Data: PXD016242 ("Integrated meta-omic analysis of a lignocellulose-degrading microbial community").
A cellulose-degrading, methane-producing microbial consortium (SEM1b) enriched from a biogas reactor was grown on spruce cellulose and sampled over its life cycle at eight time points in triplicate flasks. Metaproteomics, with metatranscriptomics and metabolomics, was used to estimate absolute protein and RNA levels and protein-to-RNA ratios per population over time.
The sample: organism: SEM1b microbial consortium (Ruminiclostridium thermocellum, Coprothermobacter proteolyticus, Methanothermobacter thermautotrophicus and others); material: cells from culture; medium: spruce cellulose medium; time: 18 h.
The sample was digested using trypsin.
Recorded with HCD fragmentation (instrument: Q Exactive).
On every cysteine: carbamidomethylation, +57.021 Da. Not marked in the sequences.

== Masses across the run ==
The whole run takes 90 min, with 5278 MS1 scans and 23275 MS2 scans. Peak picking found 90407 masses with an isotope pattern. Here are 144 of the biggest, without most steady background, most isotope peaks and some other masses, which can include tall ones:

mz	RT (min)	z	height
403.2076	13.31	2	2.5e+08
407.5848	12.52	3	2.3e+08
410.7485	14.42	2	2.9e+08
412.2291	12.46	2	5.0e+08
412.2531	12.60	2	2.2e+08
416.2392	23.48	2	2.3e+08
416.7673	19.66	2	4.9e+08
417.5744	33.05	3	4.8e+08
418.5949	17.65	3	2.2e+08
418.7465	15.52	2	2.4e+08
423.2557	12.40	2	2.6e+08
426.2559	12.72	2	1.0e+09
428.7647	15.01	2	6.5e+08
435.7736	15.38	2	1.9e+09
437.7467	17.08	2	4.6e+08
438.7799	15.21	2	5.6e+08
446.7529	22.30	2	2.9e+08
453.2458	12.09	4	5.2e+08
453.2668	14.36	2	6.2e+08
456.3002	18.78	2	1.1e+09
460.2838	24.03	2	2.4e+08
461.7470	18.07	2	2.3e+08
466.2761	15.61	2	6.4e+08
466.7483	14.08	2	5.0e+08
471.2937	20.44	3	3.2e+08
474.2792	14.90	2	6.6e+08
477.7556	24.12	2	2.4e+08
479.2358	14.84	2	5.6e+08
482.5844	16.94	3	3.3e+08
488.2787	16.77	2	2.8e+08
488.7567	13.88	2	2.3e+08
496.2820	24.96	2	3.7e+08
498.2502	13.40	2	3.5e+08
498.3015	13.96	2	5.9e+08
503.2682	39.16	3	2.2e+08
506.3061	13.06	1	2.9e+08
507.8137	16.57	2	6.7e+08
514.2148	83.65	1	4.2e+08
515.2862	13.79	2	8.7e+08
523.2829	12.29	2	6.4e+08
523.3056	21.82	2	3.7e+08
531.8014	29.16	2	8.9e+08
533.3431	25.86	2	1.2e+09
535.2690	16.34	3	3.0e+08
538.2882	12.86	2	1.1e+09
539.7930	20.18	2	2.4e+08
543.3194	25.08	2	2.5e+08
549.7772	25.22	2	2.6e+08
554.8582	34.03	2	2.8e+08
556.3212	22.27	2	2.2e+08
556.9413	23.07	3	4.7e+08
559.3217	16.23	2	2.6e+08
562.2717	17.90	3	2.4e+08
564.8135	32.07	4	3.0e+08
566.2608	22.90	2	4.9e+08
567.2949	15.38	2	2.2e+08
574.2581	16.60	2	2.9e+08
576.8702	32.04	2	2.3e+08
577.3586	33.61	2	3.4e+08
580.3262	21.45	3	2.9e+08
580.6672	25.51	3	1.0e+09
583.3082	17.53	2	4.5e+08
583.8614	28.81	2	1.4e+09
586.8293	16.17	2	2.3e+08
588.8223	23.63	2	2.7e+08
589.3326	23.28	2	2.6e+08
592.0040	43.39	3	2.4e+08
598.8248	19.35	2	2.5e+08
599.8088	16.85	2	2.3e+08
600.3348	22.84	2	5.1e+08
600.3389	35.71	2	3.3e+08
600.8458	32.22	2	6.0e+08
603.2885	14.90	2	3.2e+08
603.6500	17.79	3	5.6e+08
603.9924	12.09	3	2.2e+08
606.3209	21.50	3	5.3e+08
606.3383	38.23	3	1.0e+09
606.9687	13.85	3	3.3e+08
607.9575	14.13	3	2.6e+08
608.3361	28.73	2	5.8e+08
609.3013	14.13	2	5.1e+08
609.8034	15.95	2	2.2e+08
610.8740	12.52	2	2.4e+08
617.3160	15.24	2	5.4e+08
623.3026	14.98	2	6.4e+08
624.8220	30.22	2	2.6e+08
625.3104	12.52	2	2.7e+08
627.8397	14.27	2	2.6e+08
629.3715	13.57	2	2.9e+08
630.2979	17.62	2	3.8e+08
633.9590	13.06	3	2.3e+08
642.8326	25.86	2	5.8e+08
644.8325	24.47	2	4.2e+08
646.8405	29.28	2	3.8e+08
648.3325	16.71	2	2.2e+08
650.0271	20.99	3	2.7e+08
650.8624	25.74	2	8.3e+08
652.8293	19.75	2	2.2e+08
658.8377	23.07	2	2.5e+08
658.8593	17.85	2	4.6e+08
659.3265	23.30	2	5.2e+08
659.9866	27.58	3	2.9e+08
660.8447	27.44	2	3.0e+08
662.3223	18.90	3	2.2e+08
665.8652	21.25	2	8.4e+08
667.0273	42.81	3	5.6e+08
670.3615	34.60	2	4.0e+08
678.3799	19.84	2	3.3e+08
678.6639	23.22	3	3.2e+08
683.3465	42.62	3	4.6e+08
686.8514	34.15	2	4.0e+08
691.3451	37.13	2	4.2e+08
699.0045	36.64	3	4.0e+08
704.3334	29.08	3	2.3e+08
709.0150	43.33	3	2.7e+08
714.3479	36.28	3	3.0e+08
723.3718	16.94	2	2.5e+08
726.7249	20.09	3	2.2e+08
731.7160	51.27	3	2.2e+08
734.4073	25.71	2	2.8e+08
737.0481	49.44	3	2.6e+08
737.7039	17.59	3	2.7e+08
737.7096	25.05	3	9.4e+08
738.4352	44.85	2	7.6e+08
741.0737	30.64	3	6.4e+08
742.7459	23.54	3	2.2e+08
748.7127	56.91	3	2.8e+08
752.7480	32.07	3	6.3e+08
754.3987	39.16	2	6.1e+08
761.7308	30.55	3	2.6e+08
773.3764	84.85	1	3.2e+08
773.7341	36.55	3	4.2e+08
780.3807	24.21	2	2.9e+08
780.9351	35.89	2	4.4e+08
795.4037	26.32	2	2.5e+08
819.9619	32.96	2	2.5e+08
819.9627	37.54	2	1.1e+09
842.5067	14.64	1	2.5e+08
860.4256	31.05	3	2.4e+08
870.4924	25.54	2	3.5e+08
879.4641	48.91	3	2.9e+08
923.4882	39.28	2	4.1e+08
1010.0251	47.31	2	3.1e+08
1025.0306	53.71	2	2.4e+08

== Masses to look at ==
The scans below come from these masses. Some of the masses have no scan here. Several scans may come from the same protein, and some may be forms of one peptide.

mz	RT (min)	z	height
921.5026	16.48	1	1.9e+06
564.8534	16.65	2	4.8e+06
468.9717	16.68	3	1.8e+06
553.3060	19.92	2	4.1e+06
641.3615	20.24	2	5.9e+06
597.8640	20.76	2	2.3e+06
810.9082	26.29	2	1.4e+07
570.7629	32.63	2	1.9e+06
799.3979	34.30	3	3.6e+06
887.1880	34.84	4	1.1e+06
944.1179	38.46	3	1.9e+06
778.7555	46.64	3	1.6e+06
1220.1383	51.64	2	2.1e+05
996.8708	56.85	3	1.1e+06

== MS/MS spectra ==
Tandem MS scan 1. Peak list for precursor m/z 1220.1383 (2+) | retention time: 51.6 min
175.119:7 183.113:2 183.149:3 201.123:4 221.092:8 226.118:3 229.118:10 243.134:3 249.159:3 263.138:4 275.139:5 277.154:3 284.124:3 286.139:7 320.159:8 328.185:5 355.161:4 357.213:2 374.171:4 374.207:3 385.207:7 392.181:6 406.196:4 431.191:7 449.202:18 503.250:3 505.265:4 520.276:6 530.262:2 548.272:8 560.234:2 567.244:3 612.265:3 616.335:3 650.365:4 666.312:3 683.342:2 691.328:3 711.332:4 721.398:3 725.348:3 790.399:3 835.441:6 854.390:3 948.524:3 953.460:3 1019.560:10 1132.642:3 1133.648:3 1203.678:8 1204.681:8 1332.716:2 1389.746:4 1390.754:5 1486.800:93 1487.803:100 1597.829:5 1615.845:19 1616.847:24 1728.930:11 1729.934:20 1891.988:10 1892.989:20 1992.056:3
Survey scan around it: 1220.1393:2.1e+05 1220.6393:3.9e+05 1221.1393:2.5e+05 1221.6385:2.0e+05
Peak assignments: 175.119 y1; 650.365 y6; 721.398 y7; 835.441 y8; 948.524 y9; 1019.560 y10; 1132.642 y11; 1203.678 y12; 1332.716 y13; 1389.746 y14; 1486.800 y15; 1615.845 y16; 1728.930 y17; 1891.988 y18; 221.092 b2; 320.159 b3; 449.202 b4; 548.272 b5; 711.332 b6; 953.460 b8; 1597.829 y16-H2O; 431.191 b4-H2O; 530.262 b5-H2O; 520.276 a5; 683.342 a6; 201.123 internal VE-CO; 229.118 internal VE; 243.134 internal LE; 249.159 internal YL-CO; 263.138 internal VY; 277.154 internal YL; 284.124 internal EPG; 286.139 internal GVE; 328.185 internal VEV; 355.161 internal PGEA; 374.171 internal EVY-H2O; 385.207 internal GVEV; 392.181 internal EVY; 406.196 internal YLE; 503.250 internal YLEP; 505.265 internal EVYL; 1133.648 y11 13C; 1204.681 y12 13C; 1390.754 y14 13C; 1487.803 y15 13C; 1616.847 y16 13C; 1729.934 y17 13C; 1892.989 y18 13C
Putative peptide: YGVEVYLEPGEAIALNAGYLAAR
Match confidence: high, 90%
Not ruled out: none

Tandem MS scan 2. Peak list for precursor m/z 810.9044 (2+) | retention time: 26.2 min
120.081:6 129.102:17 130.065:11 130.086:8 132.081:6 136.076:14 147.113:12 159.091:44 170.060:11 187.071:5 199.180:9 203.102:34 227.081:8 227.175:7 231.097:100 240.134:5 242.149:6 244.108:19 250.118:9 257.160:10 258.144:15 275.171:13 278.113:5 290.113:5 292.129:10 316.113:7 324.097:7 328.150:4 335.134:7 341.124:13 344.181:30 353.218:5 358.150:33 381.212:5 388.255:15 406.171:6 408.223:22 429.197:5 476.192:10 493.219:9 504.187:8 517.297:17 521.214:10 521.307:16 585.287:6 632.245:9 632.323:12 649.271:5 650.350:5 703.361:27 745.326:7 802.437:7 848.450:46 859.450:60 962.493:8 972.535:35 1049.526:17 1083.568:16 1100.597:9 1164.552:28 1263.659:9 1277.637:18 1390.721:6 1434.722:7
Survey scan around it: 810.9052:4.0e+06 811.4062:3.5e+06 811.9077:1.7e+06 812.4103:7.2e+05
Peak assignments: 147.113 y1; 275.171 y2; 388.255 y3; 517.297 y4; 632.323 y5; 703.361 y6; 859.450 y8; 972.535 y9; 1100.597 y10; 1263.659 y11; 1434.722 y13; 244.108 b2; 358.150 b3; 521.214 b4; 649.271 b5; 129.102 y1-H2O; 130.086 y1-NH3; 257.160 y2-H2O; 258.144 y2-NH3; 1083.568 y10-NH3; 341.124 b3-NH3; 504.187 b4-NH3; 632.245 b5-NH3; 745.326 b6-NH3; 493.219 a4; 187.071 internal AD; 242.149 internal QL; 250.118 internal NY-CO; 278.113 internal NY; 292.129 internal YQ; 316.113 internal ADE; 335.134 internal GNY; 406.171 internal NYQ; 429.197 internal ADEL; 136.076 immonium Y; 159.091 immonium W
Putative peptide: WGNYQLGVADELQK
Match confidence: very high, 99%
Not ruled out: none
Probably co-isolated: TEILDSNPTEIGGFK [z=2] - 231.097 b2; 344.181 b3; 408.223 y4; 521.307 y5; 650.350 y6; 848.450 y8; 962.493 y9; 1049.526 y10; 1164.552 y11; 1277.637 y12; 1390.721 y13

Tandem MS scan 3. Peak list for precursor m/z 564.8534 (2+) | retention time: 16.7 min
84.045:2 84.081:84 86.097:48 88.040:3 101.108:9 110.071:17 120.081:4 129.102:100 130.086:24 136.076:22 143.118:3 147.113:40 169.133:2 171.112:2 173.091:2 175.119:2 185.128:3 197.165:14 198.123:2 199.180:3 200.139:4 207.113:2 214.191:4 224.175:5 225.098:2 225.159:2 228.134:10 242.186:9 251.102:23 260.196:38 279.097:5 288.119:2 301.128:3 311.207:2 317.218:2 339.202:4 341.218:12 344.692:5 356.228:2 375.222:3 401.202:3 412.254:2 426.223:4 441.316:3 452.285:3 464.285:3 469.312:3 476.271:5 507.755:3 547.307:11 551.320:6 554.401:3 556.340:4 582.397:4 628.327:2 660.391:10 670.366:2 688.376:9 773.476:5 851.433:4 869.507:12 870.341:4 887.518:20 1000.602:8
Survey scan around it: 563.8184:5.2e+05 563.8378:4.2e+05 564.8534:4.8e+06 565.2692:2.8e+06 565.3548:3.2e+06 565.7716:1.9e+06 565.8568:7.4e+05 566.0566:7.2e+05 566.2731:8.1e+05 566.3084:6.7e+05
Peak assignments: 147.113 y1; 260.196 y2; 375.222 y3; 476.271 y4; 547.307 y5; 660.391 y6; 773.476 y7; 887.518 y8; 1000.602 y9; 242.186 b2; 356.228 b3; 469.312 b4; 582.397 b5; 869.507 b8; 129.102 y1-H2O; 130.086 y1-NH3; 224.175 b2-H2O; 225.159 b2-NH3; 339.202 b3-NH3; 452.285 b4-NH3; 101.108 a1; 214.191 a2; 441.316 a4; 554.401 a5; 556.340 precursor-NH3^2; 173.091 internal AT; 185.128 internal IA; 200.139 internal IN-CO; 228.134 internal IN; 288.119 internal ATD; 341.218 internal INL; 401.202 internal IATD; 412.254 internal NLIA; 84.081 immonium K-NH3; 86.097 immonium L/I; 88.040 immonium D
Putative peptide: KINLIATDLK
Match confidence: very high, 99%
Not ruled out: none

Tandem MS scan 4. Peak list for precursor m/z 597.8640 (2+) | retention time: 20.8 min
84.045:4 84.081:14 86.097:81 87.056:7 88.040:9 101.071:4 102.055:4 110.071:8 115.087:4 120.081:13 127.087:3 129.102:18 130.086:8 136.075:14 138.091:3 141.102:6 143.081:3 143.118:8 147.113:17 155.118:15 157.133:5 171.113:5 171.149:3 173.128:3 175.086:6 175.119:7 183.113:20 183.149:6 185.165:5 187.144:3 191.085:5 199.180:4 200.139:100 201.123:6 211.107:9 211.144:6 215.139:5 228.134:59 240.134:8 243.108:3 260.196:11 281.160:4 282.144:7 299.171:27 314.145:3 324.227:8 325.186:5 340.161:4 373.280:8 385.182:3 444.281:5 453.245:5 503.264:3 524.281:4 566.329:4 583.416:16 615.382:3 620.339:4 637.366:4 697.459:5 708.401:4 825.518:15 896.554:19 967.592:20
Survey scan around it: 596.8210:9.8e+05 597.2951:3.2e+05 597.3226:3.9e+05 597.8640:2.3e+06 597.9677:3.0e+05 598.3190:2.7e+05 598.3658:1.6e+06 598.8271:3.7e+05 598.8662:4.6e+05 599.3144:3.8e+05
Peak assignments: 147.113 y1; 260.196 y2; 373.280 y3; 583.416 y5; 697.459 y6; 825.518 y8; 896.554 y9; 967.592 y10; 228.134 b2; 299.171 b3; 129.102 y1-H2O; 130.086 y1-NH3; 211.107 b2-NH3; 281.160 b3-H2O; 282.144 b3-NH3; 87.056 a1; 200.139 a2; 115.087 internal AA-CO; 143.081 internal AA; 183.149 internal PI-CO; 211.144 internal PI; 243.108 internal GAN; 314.145 internal AGAN; 324.227 internal PII; 325.186 internal NPI; 340.161 internal GANP; 84.081 immonium K-NH3; 86.097 immonium L/I
Putative peptide: NLAAGANPIILK
Match confidence: very high, 99%
Not ruled out: none

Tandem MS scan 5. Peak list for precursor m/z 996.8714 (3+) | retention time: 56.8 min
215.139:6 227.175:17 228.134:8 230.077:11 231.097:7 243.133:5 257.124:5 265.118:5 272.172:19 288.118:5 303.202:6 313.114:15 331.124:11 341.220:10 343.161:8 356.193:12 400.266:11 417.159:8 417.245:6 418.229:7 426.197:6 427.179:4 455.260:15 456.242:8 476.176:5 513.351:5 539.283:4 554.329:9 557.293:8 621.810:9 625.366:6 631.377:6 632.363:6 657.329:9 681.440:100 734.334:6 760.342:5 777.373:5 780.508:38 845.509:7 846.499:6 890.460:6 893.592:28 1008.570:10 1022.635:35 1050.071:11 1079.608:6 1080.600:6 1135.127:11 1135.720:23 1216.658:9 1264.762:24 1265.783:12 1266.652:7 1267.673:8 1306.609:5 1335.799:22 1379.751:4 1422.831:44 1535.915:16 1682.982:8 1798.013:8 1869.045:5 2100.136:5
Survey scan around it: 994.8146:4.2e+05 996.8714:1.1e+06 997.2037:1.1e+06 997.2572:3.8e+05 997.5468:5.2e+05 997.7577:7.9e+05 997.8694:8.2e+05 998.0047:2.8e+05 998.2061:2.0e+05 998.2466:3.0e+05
Peak assignments: none made
Putative peptide: no confident match

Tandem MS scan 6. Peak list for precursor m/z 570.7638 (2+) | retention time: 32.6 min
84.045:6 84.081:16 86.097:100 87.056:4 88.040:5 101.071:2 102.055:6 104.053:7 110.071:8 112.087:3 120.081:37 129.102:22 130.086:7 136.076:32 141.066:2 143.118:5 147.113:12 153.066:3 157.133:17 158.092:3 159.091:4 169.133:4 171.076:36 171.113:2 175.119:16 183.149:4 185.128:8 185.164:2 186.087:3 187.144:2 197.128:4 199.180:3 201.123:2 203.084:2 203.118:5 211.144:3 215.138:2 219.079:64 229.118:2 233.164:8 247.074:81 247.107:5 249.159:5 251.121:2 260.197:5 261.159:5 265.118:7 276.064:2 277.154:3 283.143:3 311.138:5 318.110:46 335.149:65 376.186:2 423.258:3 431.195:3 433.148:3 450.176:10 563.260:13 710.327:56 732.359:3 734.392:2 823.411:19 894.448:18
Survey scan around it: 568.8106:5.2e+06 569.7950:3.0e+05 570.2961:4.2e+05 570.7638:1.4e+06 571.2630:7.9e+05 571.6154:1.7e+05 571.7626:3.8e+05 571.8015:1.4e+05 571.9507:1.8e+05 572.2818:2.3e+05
Peak assignments: 175.119 y1; 335.149 y2; 450.176 y3; 563.260 y4; 710.327 y5; 823.411 y6; 894.448 y7; 247.074 b2; 318.110 b3; 431.195 b4; 158.092 y1-NH3; 433.148 y3-NH3; 88.040 a1; 219.079 a2; 157.133 internal AI-CO; 185.128 internal AI; 201.123 internal LD-CO; 203.084 internal MA; 229.118 internal LD; 233.164 internal IF-CO; 261.159 internal IF; 276.064 internal DC; 376.186 internal FLD; 86.097 immonium L/I; 104.053 immonium M; 112.087 immonium R-NH3; 120.081 immonium F
Putative peptide: DMAIFLDCR
Match confidence: very high, 99%
Not ruled out: none

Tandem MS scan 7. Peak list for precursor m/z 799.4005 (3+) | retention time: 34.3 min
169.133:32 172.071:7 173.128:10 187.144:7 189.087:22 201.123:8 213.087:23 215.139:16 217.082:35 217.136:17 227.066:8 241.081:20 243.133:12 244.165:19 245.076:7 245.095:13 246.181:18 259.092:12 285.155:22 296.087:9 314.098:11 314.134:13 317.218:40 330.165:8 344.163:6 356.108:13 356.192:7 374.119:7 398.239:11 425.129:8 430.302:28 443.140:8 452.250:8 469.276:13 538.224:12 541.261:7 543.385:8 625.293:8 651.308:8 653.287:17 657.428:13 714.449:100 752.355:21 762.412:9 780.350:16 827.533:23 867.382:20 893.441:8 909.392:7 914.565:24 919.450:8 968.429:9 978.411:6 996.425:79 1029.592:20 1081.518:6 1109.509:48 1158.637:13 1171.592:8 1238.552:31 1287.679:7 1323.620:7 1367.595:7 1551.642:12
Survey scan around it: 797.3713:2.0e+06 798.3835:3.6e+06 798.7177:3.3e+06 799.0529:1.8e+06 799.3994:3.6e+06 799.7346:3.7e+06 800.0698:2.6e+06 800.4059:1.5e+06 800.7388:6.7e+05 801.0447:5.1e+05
Peak assignments: 246.181 y2; 317.218 y3; 430.302 y4; 543.385 y5; 657.428 y6; 714.449 y7; 827.533 y8; 914.565 y9; 1029.592 y10; 1158.637 y11; 1287.679 y12; 217.082 b2; 330.165 b3; 653.287 b6; 752.355 b7; 867.382 b8; 996.425 b9; 1109.509 b10; 1238.552 b11; 1367.595 b12; 978.411 b9-H2O; 1551.642 b14-H2O; 189.087 a2; 625.293 a6; 968.429 a9; 1081.518 a10; 172.071 internal GN; 173.128 internal SL-CO; 201.123 internal SL; 215.139 internal EL-CO; 227.066 internal DE-H2O; 241.081 internal EE-H2O; 243.133 internal EL; 245.076 internal DE; 259.092 internal EE; 285.155 internal LGN; 356.108 internal EED-H2O; 374.119 internal EED; 398.239 internal LGNI
Putative peptide: SELEGHVDEIEEDSLGNIIAVK
Match confidence: very high, 99%
Not ruled out: none

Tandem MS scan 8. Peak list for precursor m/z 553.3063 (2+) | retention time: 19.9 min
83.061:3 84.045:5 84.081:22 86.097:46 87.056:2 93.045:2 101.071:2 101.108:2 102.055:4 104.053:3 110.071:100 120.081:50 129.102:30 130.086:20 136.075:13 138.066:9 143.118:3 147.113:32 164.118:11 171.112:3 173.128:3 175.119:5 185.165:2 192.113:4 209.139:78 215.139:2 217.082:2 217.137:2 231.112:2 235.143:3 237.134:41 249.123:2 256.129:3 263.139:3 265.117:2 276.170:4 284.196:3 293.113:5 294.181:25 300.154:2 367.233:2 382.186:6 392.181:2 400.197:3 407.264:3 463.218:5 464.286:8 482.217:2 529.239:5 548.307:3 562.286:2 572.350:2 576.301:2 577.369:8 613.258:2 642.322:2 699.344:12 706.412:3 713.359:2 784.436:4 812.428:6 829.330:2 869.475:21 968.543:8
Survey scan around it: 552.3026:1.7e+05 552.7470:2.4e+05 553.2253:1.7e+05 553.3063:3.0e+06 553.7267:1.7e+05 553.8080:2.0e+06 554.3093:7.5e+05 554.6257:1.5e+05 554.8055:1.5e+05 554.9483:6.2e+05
Peak assignments: none made
Putative peptide: none found

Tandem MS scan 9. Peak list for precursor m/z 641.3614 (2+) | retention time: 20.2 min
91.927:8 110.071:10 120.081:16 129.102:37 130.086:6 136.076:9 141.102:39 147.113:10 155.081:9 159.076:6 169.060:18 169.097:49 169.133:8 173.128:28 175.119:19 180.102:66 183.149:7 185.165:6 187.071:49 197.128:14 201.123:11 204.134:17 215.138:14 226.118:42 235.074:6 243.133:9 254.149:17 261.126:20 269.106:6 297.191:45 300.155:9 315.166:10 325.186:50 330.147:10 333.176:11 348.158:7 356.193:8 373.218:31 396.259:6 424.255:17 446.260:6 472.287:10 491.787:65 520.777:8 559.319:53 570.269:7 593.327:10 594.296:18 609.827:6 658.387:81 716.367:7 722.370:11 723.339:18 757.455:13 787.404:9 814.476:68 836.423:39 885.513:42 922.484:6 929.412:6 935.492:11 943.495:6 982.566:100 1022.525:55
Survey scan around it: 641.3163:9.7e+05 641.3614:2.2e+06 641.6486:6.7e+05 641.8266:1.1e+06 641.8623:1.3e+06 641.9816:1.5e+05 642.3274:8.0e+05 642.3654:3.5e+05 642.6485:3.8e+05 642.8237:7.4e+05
Peak assignments: 175.119 y1; 373.218 y3; 472.287 y4; 559.319 y5; 658.387 y6; 757.455 y7; 814.476 y8; 885.513 y9; 982.566 y10; 491.787 y10^2; 187.071 b2; 300.155 b3; 356.193 y3-NH3; 169.060 b2-H2O; 159.076 a2; 141.102 internal PA-CO; 169.097 internal PA; 169.133 internal VP-CO; 197.128 internal VP; 226.118 internal PAG; 325.186 internal PAGV; 424.255 internal PAGVV
Putative peptide: EGIPAGVVSVPTR
Match confidence: very high, 99%
Not ruled out: none

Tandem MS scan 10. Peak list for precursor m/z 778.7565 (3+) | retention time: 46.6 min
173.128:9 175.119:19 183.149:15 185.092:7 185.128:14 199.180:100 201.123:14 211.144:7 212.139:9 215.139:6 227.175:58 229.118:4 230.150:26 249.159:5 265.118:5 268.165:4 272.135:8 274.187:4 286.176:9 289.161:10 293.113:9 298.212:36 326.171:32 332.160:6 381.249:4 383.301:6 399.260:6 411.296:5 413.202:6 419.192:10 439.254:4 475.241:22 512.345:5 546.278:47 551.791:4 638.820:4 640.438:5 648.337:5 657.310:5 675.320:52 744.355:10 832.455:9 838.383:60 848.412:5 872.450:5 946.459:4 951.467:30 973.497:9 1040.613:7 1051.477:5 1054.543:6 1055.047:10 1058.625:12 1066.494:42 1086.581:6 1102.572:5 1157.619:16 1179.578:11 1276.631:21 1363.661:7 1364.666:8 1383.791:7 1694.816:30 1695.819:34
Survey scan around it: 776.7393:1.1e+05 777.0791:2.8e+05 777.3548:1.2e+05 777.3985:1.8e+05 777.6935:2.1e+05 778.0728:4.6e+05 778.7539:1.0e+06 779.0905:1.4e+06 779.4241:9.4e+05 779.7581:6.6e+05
Peak assignments: 175.119 y1; 289.161 y2; 475.241 y3; 546.278 y4; 675.320 y5; 838.383 y6; 951.467 y7; 1066.494 y8; 1179.578 y9; 1276.631 y10; 638.820 y10^2; 1363.661 y11; 1694.816 y14; 1054.543 y18^2; 227.175 b2; 298.212 b3; 411.296 b4; 512.345 b5; 640.438 b6; 1058.625 b10; 1383.791 b13; 272.135 y2-NH3; 657.310 y5-H2O; 1102.572 y19-NH3^2; 1040.613 b10-H2O; 199.180 a2; 383.301 a4; 183.149 internal PL-CO; 185.092 internal PS; 185.128 internal IA; 201.123 internal LD-CO; 211.144 internal PL; 212.139 internal TK-H2O; 215.139 internal LT; 229.118 internal LD; 230.150 internal TK; 265.118 internal YE-CO; 268.165 internal ALT-H2O; 286.176 internal ALT; 293.113 internal YE; 326.171 internal PLD; 332.160 internal PSF; 399.260 internal IALT; 413.202 internal SPLD; 419.192 internal PSFS; 439.254 internal PLDL; 1055.047 y18^2 13C; 1364.666 y11 13C; 1695.819 y14 13C
Putative peptide: LIALTKPSFSPLDLYEAWNR
Match confidence: very high, 99%
Not ruled out: none

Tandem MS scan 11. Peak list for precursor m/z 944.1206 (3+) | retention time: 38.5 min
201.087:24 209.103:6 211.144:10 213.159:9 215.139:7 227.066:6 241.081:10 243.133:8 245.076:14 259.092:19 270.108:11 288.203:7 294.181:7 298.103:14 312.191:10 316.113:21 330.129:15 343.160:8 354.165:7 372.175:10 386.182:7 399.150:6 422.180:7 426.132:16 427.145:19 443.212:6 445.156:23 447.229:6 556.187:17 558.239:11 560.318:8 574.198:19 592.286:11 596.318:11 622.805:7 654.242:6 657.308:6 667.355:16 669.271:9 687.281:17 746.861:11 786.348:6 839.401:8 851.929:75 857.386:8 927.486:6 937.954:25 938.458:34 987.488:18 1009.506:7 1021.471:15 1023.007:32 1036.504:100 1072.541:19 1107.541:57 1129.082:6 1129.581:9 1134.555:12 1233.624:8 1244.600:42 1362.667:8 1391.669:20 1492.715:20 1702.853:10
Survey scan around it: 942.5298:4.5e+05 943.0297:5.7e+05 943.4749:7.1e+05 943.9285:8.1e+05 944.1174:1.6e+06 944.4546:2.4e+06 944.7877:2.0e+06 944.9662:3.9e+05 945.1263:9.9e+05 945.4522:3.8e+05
Peak assignments: 447.229 y4; 560.318 y5; 1036.504 y9; 1107.541 y10; 1244.600 y11; 622.805 y11^2; 1391.669 y12; 1492.715 y13; 746.861 y13^2; 1702.853 y15; 851.929 y15^2; 937.954 y17^2; 987.488 y18^2; 1023.007 y19^2; 1072.541 y20^2; 1129.082 y21^2; 245.076 b2; 316.113 b3; 445.156 b4; 574.198 b5; 687.281 b6; 786.348 b7; 857.386 b8; 227.066 b2-H2O; 298.103 b3-H2O; 427.145 b4-H2O; 556.187 b5-H2O; 669.271 b6-H2O; 201.087 internal AE; 209.103 internal HA; 211.144 internal PI; 213.159 internal LV; 215.139 internal IT; 241.081 internal EE-H2O; 243.133 internal EL; 259.092 internal EE; 270.108 internal GDP; 294.181 internal PIT-H2O; 312.191 internal PIT; 330.129 internal AEE; 343.160 internal AVGD; 354.165 internal EEL-H2O; 372.175 internal EEL; 386.182 internal TFH; 443.212 internal AEEL; 596.318 internal PITFH; 667.355 internal PITFHA; 938.458 y17^2 13C; 1129.581 y21^2 13C
Putative peptide: EDAEELVAVGDPITFHAPYSELANSR
Match confidence: very high, 99%
Not ruled out: none

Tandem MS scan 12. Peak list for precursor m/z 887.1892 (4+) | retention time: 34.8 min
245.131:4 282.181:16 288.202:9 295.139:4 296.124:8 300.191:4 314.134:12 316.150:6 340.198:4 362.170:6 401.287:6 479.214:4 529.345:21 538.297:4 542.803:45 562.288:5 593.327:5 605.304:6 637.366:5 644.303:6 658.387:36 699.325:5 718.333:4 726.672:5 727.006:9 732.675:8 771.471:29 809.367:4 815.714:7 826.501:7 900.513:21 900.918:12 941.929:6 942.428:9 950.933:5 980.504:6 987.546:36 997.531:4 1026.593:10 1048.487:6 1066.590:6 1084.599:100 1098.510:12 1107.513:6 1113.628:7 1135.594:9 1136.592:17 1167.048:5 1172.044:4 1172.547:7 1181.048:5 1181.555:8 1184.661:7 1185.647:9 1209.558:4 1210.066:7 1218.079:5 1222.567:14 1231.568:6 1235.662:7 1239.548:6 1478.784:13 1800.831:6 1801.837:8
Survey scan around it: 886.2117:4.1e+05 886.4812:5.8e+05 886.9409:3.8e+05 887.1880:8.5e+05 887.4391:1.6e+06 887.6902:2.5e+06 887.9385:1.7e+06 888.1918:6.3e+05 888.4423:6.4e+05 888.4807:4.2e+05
Peak assignments: 288.202 y2; 401.287 y3; 529.345 y4; 658.387 y5; 771.471 y6; 900.513 y7; 987.546 y8; 1084.599 y9; 542.803 y9^2; 1185.647 y10; 593.327 y10^2; 300.191 b3; 562.288 b5; 1800.831 b15; 900.918 b15^2; 1107.513 b20^2; 1181.048 b21^2; 1231.568 b22^2; 1066.590 y9-H2O; 282.181 b3-H2O; 1048.487 b19-NH3^2; 1098.510 b20-H2O^2; 1172.044 b21-H2O^2; 1222.567 b22-H2O^2; 296.124 internal PSE-H2O; 314.134 internal PSE; 340.198 internal PNK; 362.170 internal VFD; 479.214 internal FHGH; 1172.547 b21-H2O^2 13C; 1181.555 b21^2 13C; 1801.837 b15 13C
Putative peptide: LSVFDPNKEYEFHGHPGGTTFTPSEIEQILR
Match confidence: high, 90%
Not ruled out: none

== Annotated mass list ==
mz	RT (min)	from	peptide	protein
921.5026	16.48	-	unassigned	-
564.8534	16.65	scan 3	KINLIATDLK	galK
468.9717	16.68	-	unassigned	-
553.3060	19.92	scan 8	unassigned	-
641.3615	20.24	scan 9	EGIPAGVVSVPTR	Endo-1,4-beta-glucanase (O26537)
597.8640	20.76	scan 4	NLAAGANPIILK	groL
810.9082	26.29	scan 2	WGNYQLGVADELQK	galK
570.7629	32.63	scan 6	DMAIFLDCR	galK
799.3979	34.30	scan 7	SELEGHVDEIEEDSLGNIIAVK	Endo-1,4-beta-glucanase (O26537)
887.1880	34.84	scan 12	LSVFDPNKEYEFHGHPGGTTFTPSEIEQILR	Ketoisovalerate oxidoreductase subunit VorB (VOR) (2-oxoisovalerate oxidoreductase beta chain) (2-oxoisovalerate ferredoxinreductase subunit beta) (B5Y8N5)
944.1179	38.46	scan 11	EDAEELVAVGDPITFHAPYSELANSR	Endo-1,4-beta-glucanase (O26537)
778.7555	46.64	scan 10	LIALTKPSFSPLDLYEAWNR	lap
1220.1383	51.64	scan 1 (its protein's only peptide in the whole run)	YGVEVYLEPGEAIALNAGYLAAR	Carboxynorspermidine decarboxylase (L7VQV9) (rests on one peptide)
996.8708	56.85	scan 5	unassigned	-

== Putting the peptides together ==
- Scans 2, 3 and 6: 3 peptides of Galactokinase (galK, L7VSA1, Thermoclostridium stercorarium). These scans cover residues 63-72, 90-103 and 188-196 of its 394 residues.
- Scans 7, 9 and 11: 3 peptides of Endo-1,4-beta-glucanase (MTH_437, O26537, Methanothermobacter thermautotrophicus). These scans cover residues 30-51, 143-168 and 303-315 of its 343 residues.